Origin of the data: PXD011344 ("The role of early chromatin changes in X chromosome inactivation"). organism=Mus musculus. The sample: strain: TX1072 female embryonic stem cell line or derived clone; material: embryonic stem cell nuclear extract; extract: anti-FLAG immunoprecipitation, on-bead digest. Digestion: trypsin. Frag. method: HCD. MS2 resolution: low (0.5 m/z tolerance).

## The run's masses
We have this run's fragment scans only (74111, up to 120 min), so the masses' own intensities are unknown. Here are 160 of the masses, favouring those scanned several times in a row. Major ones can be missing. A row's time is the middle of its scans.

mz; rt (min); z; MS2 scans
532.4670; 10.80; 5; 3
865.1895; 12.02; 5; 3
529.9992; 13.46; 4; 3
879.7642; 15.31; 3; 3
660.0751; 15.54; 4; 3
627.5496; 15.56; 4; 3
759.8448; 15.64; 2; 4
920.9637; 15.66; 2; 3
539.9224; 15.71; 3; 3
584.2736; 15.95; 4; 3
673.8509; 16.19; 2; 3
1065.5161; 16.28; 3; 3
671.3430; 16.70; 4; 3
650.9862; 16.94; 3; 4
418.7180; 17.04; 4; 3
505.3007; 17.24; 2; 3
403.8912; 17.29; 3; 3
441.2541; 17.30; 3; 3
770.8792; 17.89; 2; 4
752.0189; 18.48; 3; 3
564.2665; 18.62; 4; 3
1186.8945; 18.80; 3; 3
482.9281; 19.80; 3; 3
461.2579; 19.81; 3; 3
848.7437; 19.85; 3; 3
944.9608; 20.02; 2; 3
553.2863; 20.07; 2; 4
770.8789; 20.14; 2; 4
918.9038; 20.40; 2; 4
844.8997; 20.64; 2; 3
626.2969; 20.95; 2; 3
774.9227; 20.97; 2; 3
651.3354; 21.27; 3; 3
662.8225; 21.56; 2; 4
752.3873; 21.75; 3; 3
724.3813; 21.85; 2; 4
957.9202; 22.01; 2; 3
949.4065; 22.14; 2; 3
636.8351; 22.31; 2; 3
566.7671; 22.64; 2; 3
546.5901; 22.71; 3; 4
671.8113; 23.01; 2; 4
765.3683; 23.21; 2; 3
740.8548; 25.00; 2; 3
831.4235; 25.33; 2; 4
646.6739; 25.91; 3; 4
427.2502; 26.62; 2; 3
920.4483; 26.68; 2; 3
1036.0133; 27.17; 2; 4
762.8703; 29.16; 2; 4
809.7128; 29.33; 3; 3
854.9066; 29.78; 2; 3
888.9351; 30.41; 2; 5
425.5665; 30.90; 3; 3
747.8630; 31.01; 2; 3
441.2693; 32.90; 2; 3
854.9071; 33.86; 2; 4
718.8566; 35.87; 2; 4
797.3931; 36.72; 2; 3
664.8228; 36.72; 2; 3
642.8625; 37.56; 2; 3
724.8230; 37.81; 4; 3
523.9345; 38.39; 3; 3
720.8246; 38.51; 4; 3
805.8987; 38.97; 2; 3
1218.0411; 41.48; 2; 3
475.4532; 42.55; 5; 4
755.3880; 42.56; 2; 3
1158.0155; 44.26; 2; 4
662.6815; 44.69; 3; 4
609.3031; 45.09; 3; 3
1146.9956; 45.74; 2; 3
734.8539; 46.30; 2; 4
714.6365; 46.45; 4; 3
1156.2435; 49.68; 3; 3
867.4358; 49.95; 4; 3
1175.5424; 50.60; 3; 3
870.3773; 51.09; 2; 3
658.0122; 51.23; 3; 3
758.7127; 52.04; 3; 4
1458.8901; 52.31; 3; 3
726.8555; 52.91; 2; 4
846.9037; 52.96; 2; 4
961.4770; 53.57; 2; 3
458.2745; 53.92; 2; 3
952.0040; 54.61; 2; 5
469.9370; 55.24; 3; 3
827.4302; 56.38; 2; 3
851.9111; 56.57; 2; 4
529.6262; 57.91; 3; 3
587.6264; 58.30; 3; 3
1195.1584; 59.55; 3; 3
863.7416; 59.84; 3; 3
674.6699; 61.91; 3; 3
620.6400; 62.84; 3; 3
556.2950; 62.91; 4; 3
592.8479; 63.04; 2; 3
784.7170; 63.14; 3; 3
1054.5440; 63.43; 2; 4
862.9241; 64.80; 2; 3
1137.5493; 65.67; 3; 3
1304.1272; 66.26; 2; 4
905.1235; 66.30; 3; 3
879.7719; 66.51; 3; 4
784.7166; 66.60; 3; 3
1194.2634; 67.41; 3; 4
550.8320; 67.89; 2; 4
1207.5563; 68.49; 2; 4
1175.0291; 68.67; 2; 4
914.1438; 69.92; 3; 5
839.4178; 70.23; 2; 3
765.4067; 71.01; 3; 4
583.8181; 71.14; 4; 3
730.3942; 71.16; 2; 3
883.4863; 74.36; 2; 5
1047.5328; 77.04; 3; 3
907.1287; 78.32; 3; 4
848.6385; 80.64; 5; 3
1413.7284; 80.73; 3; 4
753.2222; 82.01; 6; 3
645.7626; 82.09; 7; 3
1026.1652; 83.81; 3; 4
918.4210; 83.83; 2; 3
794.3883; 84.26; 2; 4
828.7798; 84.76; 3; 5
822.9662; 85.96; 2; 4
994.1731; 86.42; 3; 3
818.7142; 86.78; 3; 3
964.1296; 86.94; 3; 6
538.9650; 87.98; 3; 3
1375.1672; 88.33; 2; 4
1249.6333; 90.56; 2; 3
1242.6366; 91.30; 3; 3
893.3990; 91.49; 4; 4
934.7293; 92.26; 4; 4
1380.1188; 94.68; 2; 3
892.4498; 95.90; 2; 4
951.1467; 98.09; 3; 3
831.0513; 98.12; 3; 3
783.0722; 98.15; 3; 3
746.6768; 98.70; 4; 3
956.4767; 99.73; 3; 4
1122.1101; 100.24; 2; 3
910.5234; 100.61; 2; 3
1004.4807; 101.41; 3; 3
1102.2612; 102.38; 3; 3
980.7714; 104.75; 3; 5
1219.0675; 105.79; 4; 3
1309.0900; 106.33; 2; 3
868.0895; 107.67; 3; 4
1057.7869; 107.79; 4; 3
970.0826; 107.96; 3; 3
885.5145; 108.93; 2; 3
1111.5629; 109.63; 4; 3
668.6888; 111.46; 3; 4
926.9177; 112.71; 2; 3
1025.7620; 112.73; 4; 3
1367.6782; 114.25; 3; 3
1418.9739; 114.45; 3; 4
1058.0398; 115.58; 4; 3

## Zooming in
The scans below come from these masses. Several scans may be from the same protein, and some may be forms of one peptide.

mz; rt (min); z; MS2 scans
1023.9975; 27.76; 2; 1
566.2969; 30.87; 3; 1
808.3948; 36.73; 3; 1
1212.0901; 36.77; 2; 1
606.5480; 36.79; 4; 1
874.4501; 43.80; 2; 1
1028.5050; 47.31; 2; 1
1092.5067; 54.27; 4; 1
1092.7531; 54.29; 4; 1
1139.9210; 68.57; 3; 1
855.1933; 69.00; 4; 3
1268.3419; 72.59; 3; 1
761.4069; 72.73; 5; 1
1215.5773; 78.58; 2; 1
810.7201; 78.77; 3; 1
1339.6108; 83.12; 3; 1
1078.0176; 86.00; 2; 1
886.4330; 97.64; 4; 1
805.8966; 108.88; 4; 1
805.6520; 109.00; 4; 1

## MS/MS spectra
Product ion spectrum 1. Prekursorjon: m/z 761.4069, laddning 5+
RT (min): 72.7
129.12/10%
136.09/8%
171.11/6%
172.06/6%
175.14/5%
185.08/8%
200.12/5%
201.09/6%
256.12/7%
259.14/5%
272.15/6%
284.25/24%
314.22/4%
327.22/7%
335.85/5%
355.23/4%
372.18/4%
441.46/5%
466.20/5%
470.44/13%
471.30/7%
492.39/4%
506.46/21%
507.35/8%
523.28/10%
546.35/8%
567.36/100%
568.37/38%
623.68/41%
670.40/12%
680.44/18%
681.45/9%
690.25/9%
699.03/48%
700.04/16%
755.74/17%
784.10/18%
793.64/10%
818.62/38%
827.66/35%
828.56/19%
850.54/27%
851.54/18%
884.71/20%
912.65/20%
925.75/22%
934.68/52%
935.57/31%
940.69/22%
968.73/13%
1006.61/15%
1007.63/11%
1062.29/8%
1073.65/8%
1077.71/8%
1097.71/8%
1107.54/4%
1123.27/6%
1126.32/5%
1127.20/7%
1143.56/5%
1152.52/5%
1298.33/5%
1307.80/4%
Top candidate: RRLEDQAAAPSSGGLGSLTPSAAGSTSSLAGVGLLPPTPR, 99%
Source protein: KN motif and ankyrin repeat domain-containing protein 2 (Kank2, Q8BX02)
Assignments:
- 175.14: y1
- 272.15: y2
- 470.44: y4
- 567.36: y5
- 284.25: y5²⁺
- 680.44: y6
- 793.64: y7
- 850.54: y8
- 1006.61: y10
- 1077.71: y11
- 968.73: y21²⁺
- 670.40: b5
- 335.85: b5²⁺
- 506.46: b9²⁺
- 699.03: b14²⁺
- 755.74: b15²⁺
- 784.10: b16²⁺
- 827.66: b17²⁺
- 934.68: b19²⁺
- 1062.29: b22²⁺
- 1097.71: b23²⁺
- 1126.32: b24²⁺
- 355.23: y3-H2O
- 818.62: b17-H2O²⁺
- 1298.33: b28-H2O²⁺
- 129.12: a1
- 568.37: y5+i
- 681.45: y6+i
- 851.54: y8+i
- 1007.63: y10+i

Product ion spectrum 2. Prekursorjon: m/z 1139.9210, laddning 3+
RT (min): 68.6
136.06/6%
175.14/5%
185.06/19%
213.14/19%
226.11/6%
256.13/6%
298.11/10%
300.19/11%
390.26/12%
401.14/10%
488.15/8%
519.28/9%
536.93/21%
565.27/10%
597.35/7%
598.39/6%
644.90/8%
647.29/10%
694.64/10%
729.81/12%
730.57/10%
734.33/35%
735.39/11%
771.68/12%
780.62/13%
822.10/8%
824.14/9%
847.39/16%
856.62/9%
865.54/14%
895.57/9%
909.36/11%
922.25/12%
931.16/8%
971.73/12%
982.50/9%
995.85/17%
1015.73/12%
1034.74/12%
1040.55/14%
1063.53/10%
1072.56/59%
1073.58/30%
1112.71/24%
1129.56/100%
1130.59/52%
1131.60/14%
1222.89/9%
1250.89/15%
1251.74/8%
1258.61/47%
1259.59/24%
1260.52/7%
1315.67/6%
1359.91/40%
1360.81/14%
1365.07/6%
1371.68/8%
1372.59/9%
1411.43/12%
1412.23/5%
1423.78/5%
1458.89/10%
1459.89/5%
Top candidate: VLSPAECPQLRPPGAAVATTSLEGPQLSQESQR, 99%
Source protein: KN motif and ankyrin repeat domain-containing protein 2 (Kank2, Q8BX02)
Assignments:
- 175.14: y1
- 390.26: y3
- 519.28: y4
- 647.29: y5
- 734.33: y6
- 847.39: y7
- 1072.56: y9
- 536.93: y9²⁺
- 1129.56: y10
- 565.27: y10²⁺
- 1258.61: y11
- 1371.68: y12
- 729.81: y13²⁺
- 780.62: y14²⁺
- 1112.71: y22²⁺
- 1359.91: y26²⁺
- 1411.43: y27²⁺
- 1040.55: y30³⁺
- 213.14: b2
- 300.19: b3
- 597.35: b6
- 971.73: b20-H2O²⁺
- 1015.73: y20²⁺ or b21-NH3²⁺
- 735.39: y6+i
- 1073.58: y9+i
- 1130.59: y10+i
- 1259.59: y11+i

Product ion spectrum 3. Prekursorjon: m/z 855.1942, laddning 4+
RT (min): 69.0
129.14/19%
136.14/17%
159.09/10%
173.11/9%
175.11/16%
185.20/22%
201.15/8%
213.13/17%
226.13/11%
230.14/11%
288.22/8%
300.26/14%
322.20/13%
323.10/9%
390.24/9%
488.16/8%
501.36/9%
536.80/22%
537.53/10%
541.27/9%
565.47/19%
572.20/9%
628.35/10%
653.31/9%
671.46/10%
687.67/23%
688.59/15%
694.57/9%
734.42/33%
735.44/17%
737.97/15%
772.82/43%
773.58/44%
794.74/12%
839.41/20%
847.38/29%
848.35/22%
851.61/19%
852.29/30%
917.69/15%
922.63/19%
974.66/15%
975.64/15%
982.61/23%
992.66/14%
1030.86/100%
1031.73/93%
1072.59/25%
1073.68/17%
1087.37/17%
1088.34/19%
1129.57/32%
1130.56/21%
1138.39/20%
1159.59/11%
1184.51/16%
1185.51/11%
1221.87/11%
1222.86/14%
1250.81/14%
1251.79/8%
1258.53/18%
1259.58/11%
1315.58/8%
The same neutral mass as scan 2, at another charge and at about the same time. Shared peaks include scan 2's y3, y6, y7, y9, y9²⁺, y10, y10²⁺ and y11.
Top candidate: VLSPAECPQLRPPGAAVATTSLEGPQLSQESQR, 90%
Source protein: KN motif and ankyrin repeat domain-containing protein 2 (Kank2, Q8BX02)
Assignments:
- 175.11: y1
- 390.24: y3
- 734.42: y6
- 847.38: y7
- 488.16: y8²⁺
- 1072.59: y9
- 536.80: y9²⁺
- 1129.57: y10
- 565.47: y10²⁺
- 1258.53: y11
- 213.13: b2
- 300.26: b3
- 794.74: b16²⁺
- 185.20: a2
- 735.44: y6+i
- 1073.68: y9+i
- 1130.56: y10+i
- 1259.58: y11+i

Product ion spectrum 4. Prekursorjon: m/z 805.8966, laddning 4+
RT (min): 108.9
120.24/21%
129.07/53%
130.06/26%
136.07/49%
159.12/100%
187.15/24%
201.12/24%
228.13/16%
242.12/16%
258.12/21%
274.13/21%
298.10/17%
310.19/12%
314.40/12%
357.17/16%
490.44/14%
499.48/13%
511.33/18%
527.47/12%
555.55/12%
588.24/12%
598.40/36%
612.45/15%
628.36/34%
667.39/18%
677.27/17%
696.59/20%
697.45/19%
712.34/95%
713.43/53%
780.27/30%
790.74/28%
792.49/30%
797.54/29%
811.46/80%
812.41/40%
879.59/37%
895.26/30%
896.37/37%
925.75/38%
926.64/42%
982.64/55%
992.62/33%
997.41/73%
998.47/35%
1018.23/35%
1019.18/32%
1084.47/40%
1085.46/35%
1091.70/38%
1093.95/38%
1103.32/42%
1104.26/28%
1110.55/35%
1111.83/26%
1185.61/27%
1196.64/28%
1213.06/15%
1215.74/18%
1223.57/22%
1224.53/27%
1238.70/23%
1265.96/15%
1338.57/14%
Top candidate: SADLEHDQTLLDKLVDGLATSWVN[Deamidated]SSNYK, 90%
Source protein: CLIP-associating protein 1 (Clasp1, Q80TV8)
Assignments:
- 310.19: y2
- 511.33: y4
- 598.40: y5
- 357.17: y6²⁺
- 812.41: y7
- 998.47: y8
- 628.36: y17³⁺
- 274.13: b3
- 896.37: b8
- 997.41: b9
- 499.48: b9²⁺
- 1110.55: b10
- 1223.57: b11
- 612.45: b11²⁺
- 1338.57: b12
- 790.74: b14²⁺
- 527.47: b14³⁺
- 925.75: b17²⁺
- 982.64: b18²⁺
- 1018.23: b19²⁺
- 129.07: y1-H2O
- 136.07: imm(Y)

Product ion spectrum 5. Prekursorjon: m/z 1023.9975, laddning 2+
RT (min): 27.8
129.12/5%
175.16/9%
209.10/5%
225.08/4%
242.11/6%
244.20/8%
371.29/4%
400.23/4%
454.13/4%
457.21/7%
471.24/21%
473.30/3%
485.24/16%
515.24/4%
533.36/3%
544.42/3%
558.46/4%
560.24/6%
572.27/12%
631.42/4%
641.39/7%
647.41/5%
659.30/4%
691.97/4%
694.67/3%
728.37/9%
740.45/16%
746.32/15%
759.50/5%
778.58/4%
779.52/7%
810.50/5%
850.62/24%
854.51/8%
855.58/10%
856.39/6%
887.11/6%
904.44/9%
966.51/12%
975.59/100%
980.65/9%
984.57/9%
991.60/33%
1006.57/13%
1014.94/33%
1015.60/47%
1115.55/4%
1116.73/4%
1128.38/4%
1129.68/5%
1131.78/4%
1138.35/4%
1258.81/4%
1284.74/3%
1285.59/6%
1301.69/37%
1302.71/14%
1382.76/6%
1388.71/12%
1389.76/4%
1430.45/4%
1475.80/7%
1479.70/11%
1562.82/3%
Top candidate: FAEHSSSPNVSGSLSSGLQR, 99%
Source protein: RAS protein activator like 2 (Rasal2, E9PW37)
Assignments:
- 175.16: y1
- 473.30: y4
- 560.24: y5
- 647.41: y6
- 904.44: y9
- 991.60: y10
- 1301.69: y13
- 1388.71: y14
- 1475.80: y15
- 1562.82: y16
- 850.62: y17²⁺
- 485.24: b4
- 572.27: b5
- 659.30: b6
- 746.32: b7
- 1284.74: y13-NH3
- 641.39: b6-H2O
- 728.37: b7-H2O
- 1382.76: b14-H2O
- 457.21: a4
- 631.42: a6
- 1115.55: a11
- 1014.94: parent-H2O²⁺
- 1302.71: y13+i
- 1389.76: y14+i

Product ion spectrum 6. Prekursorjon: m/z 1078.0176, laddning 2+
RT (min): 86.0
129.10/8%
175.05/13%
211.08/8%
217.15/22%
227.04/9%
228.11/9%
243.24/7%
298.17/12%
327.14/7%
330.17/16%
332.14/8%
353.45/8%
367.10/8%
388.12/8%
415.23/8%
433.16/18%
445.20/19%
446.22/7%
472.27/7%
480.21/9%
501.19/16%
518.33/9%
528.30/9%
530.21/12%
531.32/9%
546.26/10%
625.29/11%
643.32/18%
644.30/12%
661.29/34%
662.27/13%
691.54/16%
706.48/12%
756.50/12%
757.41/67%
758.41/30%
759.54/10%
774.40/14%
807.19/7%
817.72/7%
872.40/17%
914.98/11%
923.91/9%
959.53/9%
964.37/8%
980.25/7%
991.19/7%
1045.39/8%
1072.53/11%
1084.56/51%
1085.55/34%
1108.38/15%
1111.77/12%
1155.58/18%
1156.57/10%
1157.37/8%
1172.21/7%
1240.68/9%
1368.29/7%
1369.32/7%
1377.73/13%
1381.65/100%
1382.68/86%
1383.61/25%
Top candidate: SELCLDLPEAPDDPAALETR, 99%
Source protein: KN motif and ankyrin repeat domain-containing protein 2 (Kank2, Q8BX02)
Assignments:
- 175.05: y1
- 518.33: y4
- 757.41: y7
- 872.40: y8
- 1084.56: y10
- 1155.58: y11
- 1381.65: y13
- 691.54: y13²⁺
- 217.15: b2
- 330.17: b3
- 433.16: b4
- 546.26: b5
- 661.29: b6
- 774.40: b7
- 388.12: y3-NH3
- 501.19: y4-NH3
- 415.23: b4-H2O
- 528.30: b5-H2O
- 756.50: b7-H2O
- 643.32: b6-H2O or y6-NH3
- 662.27: b6+i
- 758.41: y7+i
- 1085.55: y10+i
- 1156.57: y11+i
- 1382.68: y13+i

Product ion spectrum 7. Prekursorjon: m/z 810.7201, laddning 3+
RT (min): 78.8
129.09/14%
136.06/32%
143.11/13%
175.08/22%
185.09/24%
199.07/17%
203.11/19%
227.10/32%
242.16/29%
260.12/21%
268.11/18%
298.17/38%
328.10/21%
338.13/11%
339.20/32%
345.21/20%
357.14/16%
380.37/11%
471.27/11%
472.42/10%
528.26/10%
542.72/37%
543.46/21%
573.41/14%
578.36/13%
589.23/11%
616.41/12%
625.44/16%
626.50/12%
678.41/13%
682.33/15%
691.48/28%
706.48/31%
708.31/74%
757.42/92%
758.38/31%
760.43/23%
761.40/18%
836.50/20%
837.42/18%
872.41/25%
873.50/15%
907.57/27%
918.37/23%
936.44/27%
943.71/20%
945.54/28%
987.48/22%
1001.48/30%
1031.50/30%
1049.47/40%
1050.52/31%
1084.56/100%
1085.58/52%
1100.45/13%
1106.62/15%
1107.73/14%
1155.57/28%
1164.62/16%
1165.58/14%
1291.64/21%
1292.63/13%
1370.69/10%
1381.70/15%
Relative to scan 6, this peptide measures about 275.12 Da heavier. Shared peaks include scan 6's y1, y7, y8, y10, y11, y13 and y13²⁺. Moved by the same mass: scan 6's b4 to 708.31 (b6 here), b6 to 936.44 (b8 here), b7 to 1049.47 (b9 here).
Top candidate: SRSELC[Dioxidation]LDLPEAPDDPAALETR, 90%
Source protein: KN motif and ankyrin repeat domain-containing protein 2 (Kank2, Q8BX02)
Assignments:
- 175.08: y1
- 203.11: y3²⁺
- 589.23: y5
- 757.42: y7
- 872.41: y8
- 987.48: y9
- 1084.56: y10
- 542.72: y10²⁺
- 1155.57: y11
- 578.36: y11²⁺
- 1381.70: y13
- 691.48: y13²⁺
- 573.41: b5
- 708.31: b6
- 936.44: b8
- 1049.47: b9
- 682.33: y13-H2O²⁺
- 227.10: b2-NH3
- 918.37: b8-H2O
- 1031.50: b9-H2O
- 758.38: y7+i
- 873.50: y8+i
- 1085.58: y10+i

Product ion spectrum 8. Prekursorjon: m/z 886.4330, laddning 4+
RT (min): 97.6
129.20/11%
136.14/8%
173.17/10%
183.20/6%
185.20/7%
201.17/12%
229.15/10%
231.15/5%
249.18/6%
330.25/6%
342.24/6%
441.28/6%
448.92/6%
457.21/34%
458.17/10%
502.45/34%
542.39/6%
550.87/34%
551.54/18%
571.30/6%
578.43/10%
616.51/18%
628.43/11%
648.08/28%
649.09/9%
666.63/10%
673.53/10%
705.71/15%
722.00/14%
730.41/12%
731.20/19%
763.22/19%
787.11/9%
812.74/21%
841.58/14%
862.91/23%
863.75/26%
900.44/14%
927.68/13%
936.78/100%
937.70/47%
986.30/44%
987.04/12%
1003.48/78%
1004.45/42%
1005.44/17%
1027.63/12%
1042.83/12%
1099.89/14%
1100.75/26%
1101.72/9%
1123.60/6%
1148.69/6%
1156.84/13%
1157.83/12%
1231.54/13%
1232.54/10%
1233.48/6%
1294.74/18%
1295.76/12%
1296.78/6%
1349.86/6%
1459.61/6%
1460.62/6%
Top candidate: [Gln->pyro-Glu]-QAGPSAHQENPMLDLVFTVDDPVAWHAMNLKK, 99%
Source protein: Phosphatidate cytidylyltransferase, mitochondrial (Tamm41, Q3TUH1)
Assignments:
- 502.45: y4
- 841.58: y7
- 1027.63: y8
- 1294.74: y11
- 648.08: y11²⁺
- 705.71: y12²⁺
- 763.22: y13²⁺
- 812.74: y14²⁺
- 936.78: y16²⁺
- 986.30: y17²⁺
- 1042.83: y18²⁺
- 1156.84: y20²⁺
- 183.20: b2
- 1003.48: b10
- 550.87: b11²⁺
- 1231.54: b12
- 1459.61: b14
- 730.41: b14²⁺
- 787.11: b15²⁺
- 129.20: y1-H2O
- 927.68: y16-H2O²⁺
- 616.51: b12²⁺ or y5-NH3
- 1004.45: b10+i
- 1232.54: b12+i
- 1295.76: y11+i
- 1460.62: b14+i

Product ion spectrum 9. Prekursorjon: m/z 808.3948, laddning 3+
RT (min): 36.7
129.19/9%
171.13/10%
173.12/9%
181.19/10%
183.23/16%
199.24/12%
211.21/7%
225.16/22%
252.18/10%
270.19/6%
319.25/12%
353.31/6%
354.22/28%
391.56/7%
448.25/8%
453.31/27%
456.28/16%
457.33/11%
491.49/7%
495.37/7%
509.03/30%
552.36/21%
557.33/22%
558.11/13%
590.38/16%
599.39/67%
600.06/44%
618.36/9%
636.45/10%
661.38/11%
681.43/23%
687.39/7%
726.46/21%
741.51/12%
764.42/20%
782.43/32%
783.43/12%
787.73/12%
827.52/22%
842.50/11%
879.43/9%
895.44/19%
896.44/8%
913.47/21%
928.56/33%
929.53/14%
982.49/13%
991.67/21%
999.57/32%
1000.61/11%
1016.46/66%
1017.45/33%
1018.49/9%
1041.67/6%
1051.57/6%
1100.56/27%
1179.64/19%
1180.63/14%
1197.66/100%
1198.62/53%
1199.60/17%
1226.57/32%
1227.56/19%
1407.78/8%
Top candidate: SHEVVETMCPLPTATTGNVHTAK, 99%
Source protein: KN motif and ankyrin repeat domain-containing protein 2 (Kank2, Q8BX02)
Assignments:
- 319.25: y3
- 456.28: y4
- 726.46: y7
- 827.52: y8
- 928.56: y9
- 999.57: y10
- 1197.66: y12
- 599.39: y12²⁺
- 1407.78: y14
- 225.16: b2
- 354.22: b3
- 453.31: b4
- 552.36: b5
- 681.43: b6
- 782.43: b7
- 391.56: b7²⁺
- 913.47: b8
- 1016.46: b9
- 509.03: b9²⁺
- 557.33: b10²⁺
- 1226.57: b11
- 129.19: y1-H2O
- 982.49: y10-NH3
- 1179.64: y12-H2O
- 590.38: y12-H2O²⁺
- 764.42: b7-H2O
- 895.44: b8-H2O
- 448.25: b8-H2O²⁺
- 783.43: b7+i
- 896.44: b8-H2O+i
- 929.53: y9+i
- 1000.61: y10+i
- 1017.45: b9+i
- 1180.63: y12-H2O+i
- 1198.62: y12+i
- 1227.56: b11+i

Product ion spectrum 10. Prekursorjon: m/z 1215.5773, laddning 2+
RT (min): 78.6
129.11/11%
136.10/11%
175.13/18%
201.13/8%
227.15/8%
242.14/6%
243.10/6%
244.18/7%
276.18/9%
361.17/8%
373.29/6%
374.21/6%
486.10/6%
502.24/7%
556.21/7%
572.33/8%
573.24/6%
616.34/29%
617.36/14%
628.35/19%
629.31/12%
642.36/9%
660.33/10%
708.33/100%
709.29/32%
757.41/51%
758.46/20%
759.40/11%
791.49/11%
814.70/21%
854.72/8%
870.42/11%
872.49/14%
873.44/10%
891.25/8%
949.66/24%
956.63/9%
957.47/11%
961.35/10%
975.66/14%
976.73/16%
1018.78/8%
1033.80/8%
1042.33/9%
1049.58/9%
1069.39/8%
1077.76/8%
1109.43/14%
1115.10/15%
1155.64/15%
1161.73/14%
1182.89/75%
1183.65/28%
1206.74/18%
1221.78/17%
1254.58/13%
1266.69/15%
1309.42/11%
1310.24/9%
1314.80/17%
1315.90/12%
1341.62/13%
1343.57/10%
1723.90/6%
Same neutral mass as scan 7, at another charge and at about the same time. The peaks in common include that scan's b6, b9, y1, y7, y8 and y11.
Top candidate: SRSELC[Dioxidation]LDLPEAPDDPAALETR, 90%
Source protein: KN motif and ankyrin repeat domain-containing protein 2 (Kank2, Q8BX02)
Assignments:
- 175.13: y1
- 276.18: y2
- 660.33: y6
- 757.41: y7
- 872.49: y8
- 1155.64: y11
- 244.18: b2
- 708.33: b6
- 1049.58: b9
- 572.33: y5-NH3
- 642.36: y6-H2O
- 1266.69: y12-H2O
- 227.15: b2-NH3
- 556.21: b5-NH3
- 1206.74: parent-H2O²⁺
- 709.29: b6+i
- 758.46: y7+i
- 873.44: y8+i

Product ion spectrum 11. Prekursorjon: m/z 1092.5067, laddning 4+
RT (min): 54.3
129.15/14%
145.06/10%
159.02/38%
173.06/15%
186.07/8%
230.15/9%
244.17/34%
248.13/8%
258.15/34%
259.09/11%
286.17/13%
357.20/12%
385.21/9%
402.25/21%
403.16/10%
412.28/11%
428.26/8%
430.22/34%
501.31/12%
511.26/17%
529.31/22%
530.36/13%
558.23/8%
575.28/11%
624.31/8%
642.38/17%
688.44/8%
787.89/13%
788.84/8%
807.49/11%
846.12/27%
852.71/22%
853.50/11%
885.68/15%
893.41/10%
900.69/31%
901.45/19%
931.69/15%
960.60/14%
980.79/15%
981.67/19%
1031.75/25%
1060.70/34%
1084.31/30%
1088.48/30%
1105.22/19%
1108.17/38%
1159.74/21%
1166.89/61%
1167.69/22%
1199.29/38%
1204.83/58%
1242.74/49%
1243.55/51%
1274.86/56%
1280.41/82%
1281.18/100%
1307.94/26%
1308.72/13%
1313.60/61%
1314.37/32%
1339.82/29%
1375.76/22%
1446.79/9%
Top candidate: TAAWVLNNGQYEEDVEETEQNQDEAKHAEKYEQEITK, 90%
Source protein: RAS protein activator like 2 (Rasal2, E9PW37)
Assignments:
- 248.13: y2
- 1375.76: y11
- 688.44: y11²⁺
- 787.89: y13²⁺
- 852.71: y14²⁺
- 1159.74: y19²⁺
- 1274.86: y21²⁺
- 1166.89: y29³⁺
- 1204.83: y30³⁺
- 1242.74: y31³⁺
- 1280.41: y32³⁺
- 1313.60: y33³⁺
- 173.06: b2
- 244.17: b3
- 430.22: b4
- 529.31: b5
- 642.38: b6
- 846.12: b15²⁺
- 129.15: y1-H2O
- 230.15: y2-H2O
- 412.28: b4-H2O
- 511.26: b5-H2O
- 624.31: b6-H2O
- 145.06: a2
- 402.25: a4
- 501.31: a5
- 893.41: y7-NH3 or y22³⁺
- 159.02: imm(W)

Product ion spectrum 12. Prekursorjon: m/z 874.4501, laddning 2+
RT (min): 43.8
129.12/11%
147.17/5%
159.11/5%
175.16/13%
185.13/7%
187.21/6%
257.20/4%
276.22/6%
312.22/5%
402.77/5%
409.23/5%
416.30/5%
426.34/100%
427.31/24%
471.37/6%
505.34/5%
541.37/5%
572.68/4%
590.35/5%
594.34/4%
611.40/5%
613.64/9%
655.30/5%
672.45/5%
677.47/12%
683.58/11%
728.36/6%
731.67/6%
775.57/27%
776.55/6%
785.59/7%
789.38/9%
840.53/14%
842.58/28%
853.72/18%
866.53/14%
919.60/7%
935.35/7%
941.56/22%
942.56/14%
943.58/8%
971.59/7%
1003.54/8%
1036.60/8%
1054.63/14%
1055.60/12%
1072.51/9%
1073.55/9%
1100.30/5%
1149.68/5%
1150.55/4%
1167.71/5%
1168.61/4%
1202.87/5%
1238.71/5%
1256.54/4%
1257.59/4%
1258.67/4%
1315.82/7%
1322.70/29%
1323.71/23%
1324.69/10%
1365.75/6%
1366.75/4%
Top candidate: TLQQQINHIMDPPGR, 99%
Source protein: Phosphatidate cytidylyltransferase, mitochondrial (Tamm41, Q3TUH1)
Assignments:
- 175.16: y1
- 426.34: y4
- 541.37: y5
- 672.45: y6
- 785.59: y7
- 1036.60: y9
- 1149.68: y10
- 471.37: b4
- 1322.70: b11
- 312.22: y3-NH3
- 409.23: y4-NH3
- 655.30: y6-NH3
- 187.21: a2
- 427.31: y4+i
- 1150.55: y10+i
- 1323.71: b11+i

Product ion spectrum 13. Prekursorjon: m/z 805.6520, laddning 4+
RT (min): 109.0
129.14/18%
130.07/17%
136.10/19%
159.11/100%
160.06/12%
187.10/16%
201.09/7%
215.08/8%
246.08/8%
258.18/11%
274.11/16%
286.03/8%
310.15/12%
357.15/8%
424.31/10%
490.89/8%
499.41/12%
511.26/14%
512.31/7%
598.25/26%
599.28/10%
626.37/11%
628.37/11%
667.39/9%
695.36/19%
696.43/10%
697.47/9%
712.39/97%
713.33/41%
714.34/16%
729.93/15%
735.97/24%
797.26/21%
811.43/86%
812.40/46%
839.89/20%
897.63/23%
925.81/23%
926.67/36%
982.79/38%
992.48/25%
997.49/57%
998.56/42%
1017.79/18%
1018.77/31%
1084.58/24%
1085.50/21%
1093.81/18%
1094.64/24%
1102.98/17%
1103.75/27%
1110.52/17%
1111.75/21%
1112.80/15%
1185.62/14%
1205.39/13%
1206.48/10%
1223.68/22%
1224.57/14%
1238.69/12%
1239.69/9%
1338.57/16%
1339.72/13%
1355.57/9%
Relative to scan 4, the neutral mass is about 0.98 Da lighter. Recurring here: that scan's b11, b12, b18²⁺, y2, y4, y5, y6²⁺ and y17³⁺.
Top candidate: SADLEHDQTLLDKLVDGLATSWVNSSNYK, 99%
Source protein: CLIP-associating protein 1 (Clasp1, Q80TV8)
Assignments:
- 310.15: y2
- 424.31: y3
- 511.26: y4
- 598.25: y5
- 712.39: y6
- 357.15: y6²⁺
- 811.43: y7
- 1084.58: y9
- 1185.62: y10
- 628.37: y17³⁺
- 274.11: b3
- 1110.52: b10
- 1223.68: b11
- 1338.57: b12
- 839.89: b15²⁺
- 897.63: b16²⁺
- 982.79: b18²⁺
- 1205.39: b22²⁺
- 1355.57: b25²⁺
- 129.14: y1-H2O
- 695.36: y6-NH3
- 1238.69: y11-H2O
- 246.08: a3
- 499.41: b9²⁺ or y8²⁺
- 997.49: y8 or b9
- 136.10: imm(Y)
- 512.31: y4+i
- 599.28: y5+i
- 696.43: y6-NH3+i
- 713.33: y6+i
- 812.40: y7+i
- 1224.57: b11+i
- 1239.69: y11-H2O+i
- 1339.72: b12+i

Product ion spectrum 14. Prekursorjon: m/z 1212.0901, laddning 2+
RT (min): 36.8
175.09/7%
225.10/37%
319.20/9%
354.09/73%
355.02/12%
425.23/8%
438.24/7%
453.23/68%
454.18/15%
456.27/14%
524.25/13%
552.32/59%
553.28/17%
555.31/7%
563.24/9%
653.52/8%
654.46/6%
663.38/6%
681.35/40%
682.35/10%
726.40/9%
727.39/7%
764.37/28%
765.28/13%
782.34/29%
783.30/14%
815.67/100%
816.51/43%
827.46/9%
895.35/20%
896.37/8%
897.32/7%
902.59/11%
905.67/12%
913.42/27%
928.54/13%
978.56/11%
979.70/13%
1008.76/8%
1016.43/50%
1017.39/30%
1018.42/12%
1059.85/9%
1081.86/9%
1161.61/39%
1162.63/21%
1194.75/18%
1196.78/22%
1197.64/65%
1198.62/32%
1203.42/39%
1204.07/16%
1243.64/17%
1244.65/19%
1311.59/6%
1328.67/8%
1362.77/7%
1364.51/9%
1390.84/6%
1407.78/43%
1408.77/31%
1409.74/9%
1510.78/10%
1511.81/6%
The same neutral mass as scan 9, in a different charge state and at about the same time. Recurring here: scan 9's b9, y3, y4, y7, y8, y9, y12 and y14.
Top candidate: SHEVVETMCPLPTATTGNVHTAK, 99%
Source protein: KN motif and ankyrin repeat domain-containing protein 2 (Kank2, Q8BX02)
Assignments:
- 319.20: y3
- 456.27: y4
- 555.31: y5
- 726.40: y7
- 827.46: y8
- 928.54: y9
- 1197.64: y12
- 1407.78: y14
- 1510.78: y15
- 225.10: b2
- 354.09: b3
- 453.23: b4
- 552.32: b5
- 681.35: b6
- 782.34: b7
- 913.42: b8
- 1016.43: b9
- 438.24: y4-H2O
- 1390.84: y14-NH3
- 663.38: b6-H2O
- 764.37: b7-H2O
- 895.35: b8-H2O
- 425.23: a4
- 524.25: a5
- 1203.42: parent-H2O²⁺
- 1204.07: parent-NH3²⁺
- 355.02: b3+i
- 454.18: b4+i
- 553.28: b5+i
- 682.35: b6+i
- 765.28: b7-H2O+i
- 783.30: b7+i
- 896.37: b8-H2O+i
- 1017.39: b9+i
- 1198.62: y12+i
- 1408.77: y14+i
- 1511.81: y15+i

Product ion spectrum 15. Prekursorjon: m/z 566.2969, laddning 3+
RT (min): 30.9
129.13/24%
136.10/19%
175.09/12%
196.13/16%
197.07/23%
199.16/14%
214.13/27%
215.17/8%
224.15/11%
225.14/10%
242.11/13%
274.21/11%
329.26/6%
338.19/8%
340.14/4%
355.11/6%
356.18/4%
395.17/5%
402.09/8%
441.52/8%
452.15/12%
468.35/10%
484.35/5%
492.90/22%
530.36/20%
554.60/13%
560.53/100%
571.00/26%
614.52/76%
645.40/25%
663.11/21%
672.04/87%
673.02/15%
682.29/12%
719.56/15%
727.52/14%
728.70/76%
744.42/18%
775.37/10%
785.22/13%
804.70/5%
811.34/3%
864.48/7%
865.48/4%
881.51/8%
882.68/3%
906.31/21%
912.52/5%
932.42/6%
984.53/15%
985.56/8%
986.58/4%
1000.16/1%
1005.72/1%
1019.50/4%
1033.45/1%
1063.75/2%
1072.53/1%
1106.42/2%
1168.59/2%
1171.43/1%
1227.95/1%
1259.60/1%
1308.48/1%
Top candidate: QLLDSGVCHVDKLNR, 99%
Source protein: KN motif and ankyrin repeat domain-containing protein 2 (Kank2, Q8BX02)
Assignments:
- 175.09: y1
- 530.36: y4
- 645.40: y5
- 744.42: y6
- 881.51: y7
- 441.52: y7²⁺
- 984.53: y8
- 492.90: y8²⁺
- 571.00: y10²⁺
- 614.52: y11²⁺
- 672.04: y12²⁺
- 728.70: y13²⁺
- 785.22: y14²⁺
- 242.11: b2
- 355.11: b3
- 727.52: y6-NH3
- 864.48: y7-NH3
- 719.56: y13-H2O²⁺
- 224.15: b2-H2O
- 338.19: b3-NH3
- 468.35: b9-H2O²⁺
- 214.13: a2
- 560.53: parent-H2O³⁺
- 865.48: y7-NH3+i
- 882.68: y7+i
- 985.56: y8+i

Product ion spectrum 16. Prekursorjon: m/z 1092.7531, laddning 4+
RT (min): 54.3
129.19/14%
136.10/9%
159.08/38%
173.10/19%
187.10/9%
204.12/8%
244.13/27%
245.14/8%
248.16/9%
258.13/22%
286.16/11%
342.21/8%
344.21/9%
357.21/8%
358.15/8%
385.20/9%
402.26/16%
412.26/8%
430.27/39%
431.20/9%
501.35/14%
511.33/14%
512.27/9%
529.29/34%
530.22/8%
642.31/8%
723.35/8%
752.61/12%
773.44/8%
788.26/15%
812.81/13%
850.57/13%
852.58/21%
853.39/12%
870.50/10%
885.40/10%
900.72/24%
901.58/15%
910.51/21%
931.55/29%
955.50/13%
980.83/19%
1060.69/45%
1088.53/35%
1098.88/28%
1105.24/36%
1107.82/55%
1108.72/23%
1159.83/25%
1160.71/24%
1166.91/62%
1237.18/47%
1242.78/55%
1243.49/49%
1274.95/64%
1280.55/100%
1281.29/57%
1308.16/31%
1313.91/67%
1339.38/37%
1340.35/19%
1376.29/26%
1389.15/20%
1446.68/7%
Top candidate: TAAWVLNNGQYEEDVEETEQNQDEAKHAEKYEQEITK via the M+1 peak, 60% / TAAWVLNNGQYEEDVEETEQNQDEAKHAEKYEQ[Deamidated]EITK, 5% / TAAWVLNNGQYEEDVEETEQ[Deamidated]NQDEAKHAEKYEQEITK, 5% / TAAWVLNNGQYEEDVEETEQN[Deamidated]QDEAKHAEKYEQEITK, 5%
Source protein: RAS protein activator like 2 (Rasal2, E9PW37), if the peptide is right
Assignments for the leading candidate:
- 248.16: y2
- 910.51: y7
- 752.61: y12²⁺
- 788.26: y13²⁺
- 1159.83: y19²⁺
- 773.44: y19³⁺
- 1339.38: y22²⁺
- 1389.15: y23²⁺
- 1105.24: y27³⁺
- 1166.91: y29³⁺
- 1242.78: y31³⁺
- 1280.55: y32³⁺
- 173.10: b2
- 244.13: b3
- 430.27: b4
- 529.29: b5
- 642.31: b6
- 870.50: b8
- 129.19: y1-H2O
- 344.21: y3-NH3
- 412.26: b4-H2O
- 511.33: b5-H2O
- 402.26: a4
- 501.35: a5
- 852.58: y14²⁺ or b8-H2O
- 1274.95: y21²⁺ or b22²⁺
- 136.10: imm(Y)
- 159.08: imm(W)
- 431.20: b4+i
- 530.22: b5+i

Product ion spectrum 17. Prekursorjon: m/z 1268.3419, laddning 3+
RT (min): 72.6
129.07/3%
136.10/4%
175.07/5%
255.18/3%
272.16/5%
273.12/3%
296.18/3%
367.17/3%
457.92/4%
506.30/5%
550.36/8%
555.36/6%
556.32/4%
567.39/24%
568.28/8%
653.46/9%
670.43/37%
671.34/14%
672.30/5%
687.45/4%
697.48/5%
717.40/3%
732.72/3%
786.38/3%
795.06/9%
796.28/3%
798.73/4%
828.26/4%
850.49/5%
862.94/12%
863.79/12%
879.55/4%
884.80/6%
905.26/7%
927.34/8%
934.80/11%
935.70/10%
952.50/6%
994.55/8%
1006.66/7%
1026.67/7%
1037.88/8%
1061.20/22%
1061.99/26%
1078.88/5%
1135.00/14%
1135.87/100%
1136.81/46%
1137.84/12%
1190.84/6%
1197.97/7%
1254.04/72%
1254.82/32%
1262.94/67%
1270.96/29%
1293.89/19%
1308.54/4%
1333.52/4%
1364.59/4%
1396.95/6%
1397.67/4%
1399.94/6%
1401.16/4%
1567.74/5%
The same neutral mass as scan 1, in a different charge state and at about the same time. The peaks in common include scan 1's b9²⁺, b19²⁺, b22²⁺, y1, y2, y5, y8 and y10.
Top candidate: RRLEDQAAAPSSGGLGSLTPSAAGSTSSLAGVGLLPPTPR, 90%
Source protein: KN motif and ankyrin repeat domain-containing protein 2 (Kank2, Q8BX02)
Assignments:
- 175.07: y1
- 272.16: y2
- 567.39: y5
- 850.49: y8
- 1006.66: y10
- 1190.84: y12
- 1364.59: y14
- 555.36: b4
- 506.30: b9²⁺
- 934.80: b19²⁺
- 1026.67: b21²⁺
- 1061.99: b22²⁺
- 255.18: y2-NH3
- 550.36: y5-NH3
- 296.18: b2-NH3
- 653.46: b5-NH3
- 994.55: b9-NH3
- 927.34: b30-H2O³⁺
- 129.07: a1
- 670.43: b5 or b13²⁺
- 568.28: y5+i

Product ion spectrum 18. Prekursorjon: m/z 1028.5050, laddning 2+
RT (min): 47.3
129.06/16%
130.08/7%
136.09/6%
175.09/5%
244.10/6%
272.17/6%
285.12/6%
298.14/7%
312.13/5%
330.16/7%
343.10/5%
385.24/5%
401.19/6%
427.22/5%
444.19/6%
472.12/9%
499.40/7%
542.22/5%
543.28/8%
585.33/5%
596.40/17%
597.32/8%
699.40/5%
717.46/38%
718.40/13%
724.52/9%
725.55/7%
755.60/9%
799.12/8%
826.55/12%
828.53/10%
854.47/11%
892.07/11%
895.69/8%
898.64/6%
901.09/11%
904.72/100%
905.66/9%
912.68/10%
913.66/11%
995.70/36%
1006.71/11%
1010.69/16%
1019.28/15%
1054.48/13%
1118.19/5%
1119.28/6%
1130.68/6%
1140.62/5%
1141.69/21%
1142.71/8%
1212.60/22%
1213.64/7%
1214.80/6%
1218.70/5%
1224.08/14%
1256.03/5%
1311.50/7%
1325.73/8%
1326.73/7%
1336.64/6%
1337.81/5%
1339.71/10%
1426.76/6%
Top candidate: AAEEAASTLASSIHPEQCIK, 99%
Source protein: CLIP-associating protein 1 (Clasp1, Q80TV8)
Assignments:
- 717.46: y6
- 854.47: y7
- 1054.48: y9
- 1141.69: y10
- 1212.60: y11
- 1325.73: y12
- 1426.76: y13
- 828.53: y16²⁺
- 272.17: b3
- 401.19: b4
- 472.12: b5
- 543.28: b6
- 1339.71: b14
- 129.06: y1-H2O
- 699.40: y6-H2O
- 826.55: b9-H2O
- 244.10: a3
- 444.19: a5
- 718.40: y6+i
- 1142.71: y10+i
- 1213.64: y11+i
- 1326.73: y12+i

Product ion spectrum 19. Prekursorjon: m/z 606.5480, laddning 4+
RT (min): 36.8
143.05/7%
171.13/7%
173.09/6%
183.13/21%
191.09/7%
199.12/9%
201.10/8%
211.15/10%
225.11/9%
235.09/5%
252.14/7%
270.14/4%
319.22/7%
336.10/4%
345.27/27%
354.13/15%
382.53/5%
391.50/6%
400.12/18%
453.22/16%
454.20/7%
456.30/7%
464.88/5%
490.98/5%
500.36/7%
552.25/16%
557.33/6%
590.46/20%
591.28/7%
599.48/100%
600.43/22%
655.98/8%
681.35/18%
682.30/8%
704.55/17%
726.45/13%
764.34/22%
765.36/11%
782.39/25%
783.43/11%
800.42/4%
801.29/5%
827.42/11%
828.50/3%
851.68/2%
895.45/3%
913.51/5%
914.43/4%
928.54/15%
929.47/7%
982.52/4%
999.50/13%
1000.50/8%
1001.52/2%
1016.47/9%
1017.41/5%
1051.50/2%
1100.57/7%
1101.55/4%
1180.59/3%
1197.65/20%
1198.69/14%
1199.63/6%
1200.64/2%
Same neutral mass as scan 9, in a different charge state and at about the same time. The peaks in common include scan 9's y3, y4, y7, y8, y9, y10, y12 and y12²⁺.
Top candidate: SHEVVETMCPLPTATTGNVHTAK, 99%
Source protein: KN motif and ankyrin repeat domain-containing protein 2 (Kank2, Q8BX02)
Assignments:
- 319.22: y3
- 456.30: y4
- 726.45: y7
- 827.42: y8
- 928.54: y9
- 464.88: y9²⁺
- 999.50: y10
- 500.36: y10²⁺
- 1100.57: y11
- 1197.65: y12
- 599.48: y12²⁺
- 400.12: y12³⁺
- 655.98: y13²⁺
- 704.55: y14²⁺
- 225.11: b2
- 354.13: b3
- 453.22: b4
- 552.25: b5
- 681.35: b6
- 782.39: b7
- 913.51: b8
- 1016.47: b9
- 557.33: b10²⁺
- 201.10: y2-NH3
- 982.52: y10-NH3
- 1180.59: y12-NH3
- 590.46: y12-H2O²⁺
- 336.10: b3-H2O
- 764.34: b7-H2O
- 895.45: b8-H2O
- 454.20: b4+i
- 682.30: b6+i
- 765.36: b7-H2O+i
- 783.43: b7+i
- 828.50: y8+i
- 914.43: b8+i
- 929.47: y9+i
- 1000.50: y10+i
- 1017.41: b9+i
- 1101.55: y11+i
- 1198.69: y12+i

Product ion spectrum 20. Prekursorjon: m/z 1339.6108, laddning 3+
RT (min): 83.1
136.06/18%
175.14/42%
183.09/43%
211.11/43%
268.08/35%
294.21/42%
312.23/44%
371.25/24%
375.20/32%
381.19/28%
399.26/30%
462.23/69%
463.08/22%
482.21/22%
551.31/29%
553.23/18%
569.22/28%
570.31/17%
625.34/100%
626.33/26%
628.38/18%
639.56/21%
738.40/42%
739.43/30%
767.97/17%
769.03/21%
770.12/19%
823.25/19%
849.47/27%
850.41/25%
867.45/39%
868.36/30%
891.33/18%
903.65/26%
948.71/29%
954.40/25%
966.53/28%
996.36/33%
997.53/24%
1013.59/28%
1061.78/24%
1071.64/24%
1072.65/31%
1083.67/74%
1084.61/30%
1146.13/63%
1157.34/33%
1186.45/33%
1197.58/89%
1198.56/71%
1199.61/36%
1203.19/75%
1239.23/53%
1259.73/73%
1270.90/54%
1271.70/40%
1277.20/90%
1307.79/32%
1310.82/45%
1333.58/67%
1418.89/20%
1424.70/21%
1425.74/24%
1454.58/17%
Top candidate: TSPLTSPTNCSHGGLSPSMLDYDTENLNSEEIYSSLR via the M+1 peak, 55% / TSPLTSPTNCSHGGLSPSMLDYDTEN[Deamidated]LNSEEIYSSLR, 15% / TSPLTSPTN[Deamidated]CSHGGLSPSMLDYDTENLNSEEIYSSLR, 10%
Source protein: a variant or close relative of CLIP-associating protein 1 (Clasp1, Q80TV8), if the peptide is right
Assignments for the leading candidate:
- 175.14: y1
- 375.20: y3
- 462.23: y4
- 625.34: y5
- 738.40: y6
- 867.45: y7
- 996.36: y8
- 1083.67: y9
- 1197.58: y10
- 1310.82: y11
- 1424.70: y12
- 399.26: b4
- 849.47: y7-H2O
- 381.19: b4-H2O
- 482.21: b5-H2O
- 569.22: b6-H2O
- 371.25: a4
- 1425.74: a15
- 1333.58: parent-H2O³⁺
- 136.06: imm(Y)
- 463.08: y4+i
- 626.33: y5+i
- 997.53: y8+i
- 1084.61: y9+i
- 1198.56: y10+i

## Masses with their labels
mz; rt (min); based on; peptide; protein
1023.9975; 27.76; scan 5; FAEHSSSPNVSGSLSSGLQR; Rasal2
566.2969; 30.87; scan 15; QLLDSGVCHVDKLNR; Kank2
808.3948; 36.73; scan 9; SHEVVETMCPLPTATTGNVHTAK; Kank2
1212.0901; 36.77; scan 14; SHEVVETMCPLPTATTGNVHTAK; Kank2
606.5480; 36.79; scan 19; SHEVVETMCPLPTATTGNVHTAK; Kank2
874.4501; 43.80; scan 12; TLQQQINHIMDPPGR; Tamm41
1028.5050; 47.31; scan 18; AAEEAASTLASSIHPEQCIK; Clasp1
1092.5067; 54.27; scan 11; TAAWVLNNGQYEEDVEETEQNQDEAKHAEKYEQEITK; Rasal2
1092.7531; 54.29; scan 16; TAAWVLNNGQYEEDVEETEQNQDEAKHAEKYEQEITK via the M+1 peak (uncertain); Rasal2, if the peptide is right
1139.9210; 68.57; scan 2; VLSPAECPQLRPPGAAVATTSLEGPQLSQESQR; Kank2
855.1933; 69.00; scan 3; VLSPAECPQLRPPGAAVATTSLEGPQLSQESQR; Kank2
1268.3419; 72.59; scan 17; RRLEDQAAAPSSGGLGSLTPSAAGSTSSLAGVGLLPPTPR; Kank2
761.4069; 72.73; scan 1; RRLEDQAAAPSSGGLGSLTPSAAGSTSSLAGVGLLPPTPR; Kank2
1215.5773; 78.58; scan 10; SRSELC[Dioxidation]LDLPEAPDDPAALETR; Kank2
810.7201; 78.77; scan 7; SRSELC[Dioxidation]LDLPEAPDDPAALETR; Kank2
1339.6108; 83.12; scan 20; TSPLTSPTNCSHGGLSPSMLDYDTENLNSEEIYSSLR via the M+1 peak (uncertain); a variant or close relative of Clasp1, if the peptide is right
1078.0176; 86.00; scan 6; SELCLDLPEAPDDPAALETR; Kank2
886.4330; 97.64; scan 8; [Gln->pyro-Glu]-QAGPSAHQENPMLDLVFTVDDPVAWHAMNLKK; Tamm41
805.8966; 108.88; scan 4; SADLEHDQTLLDKLVDGLATSWVN[Deamidated]SSNYK; Clasp1
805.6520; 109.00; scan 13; SADLEHDQTLLDKLVDGLATSWVNSSNYK; Clasp1

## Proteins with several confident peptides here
- Scans 1, 2, 3, 6, 7, 9, 10, 14, 15, 17 and 19: 6 peptides of KN motif and ankyrin repeat domain-containing protein 2 (Kank2, Q8BX02). These scans cover residues 133-172, 246-267, 383-405, 530-562 and 677-691 of its 843 residues.
- Scans 4, 13 and 18: 2 peptides of CLIP-associating protein 1 (Clasp1, Q80TV8). These scans cover residues 37-65 and 1403-1422 of its 1535 residues. Scan 20 may belong here too.
- Scans 5 and 11: 2 peptides of RAS protein activator like 2 (Rasal2, E9PW37). These scans cover residues 776-795 and 1106-1142 of its 1286 residues. Scan 16 may belong here too.
- Scans 8 and 12: 2 peptides of Phosphatidate cytidylyltransferase, mitochondrial (Tamm41, Q3TUH1). These scans cover residues 37-68 and 254-268 of its 337 residues.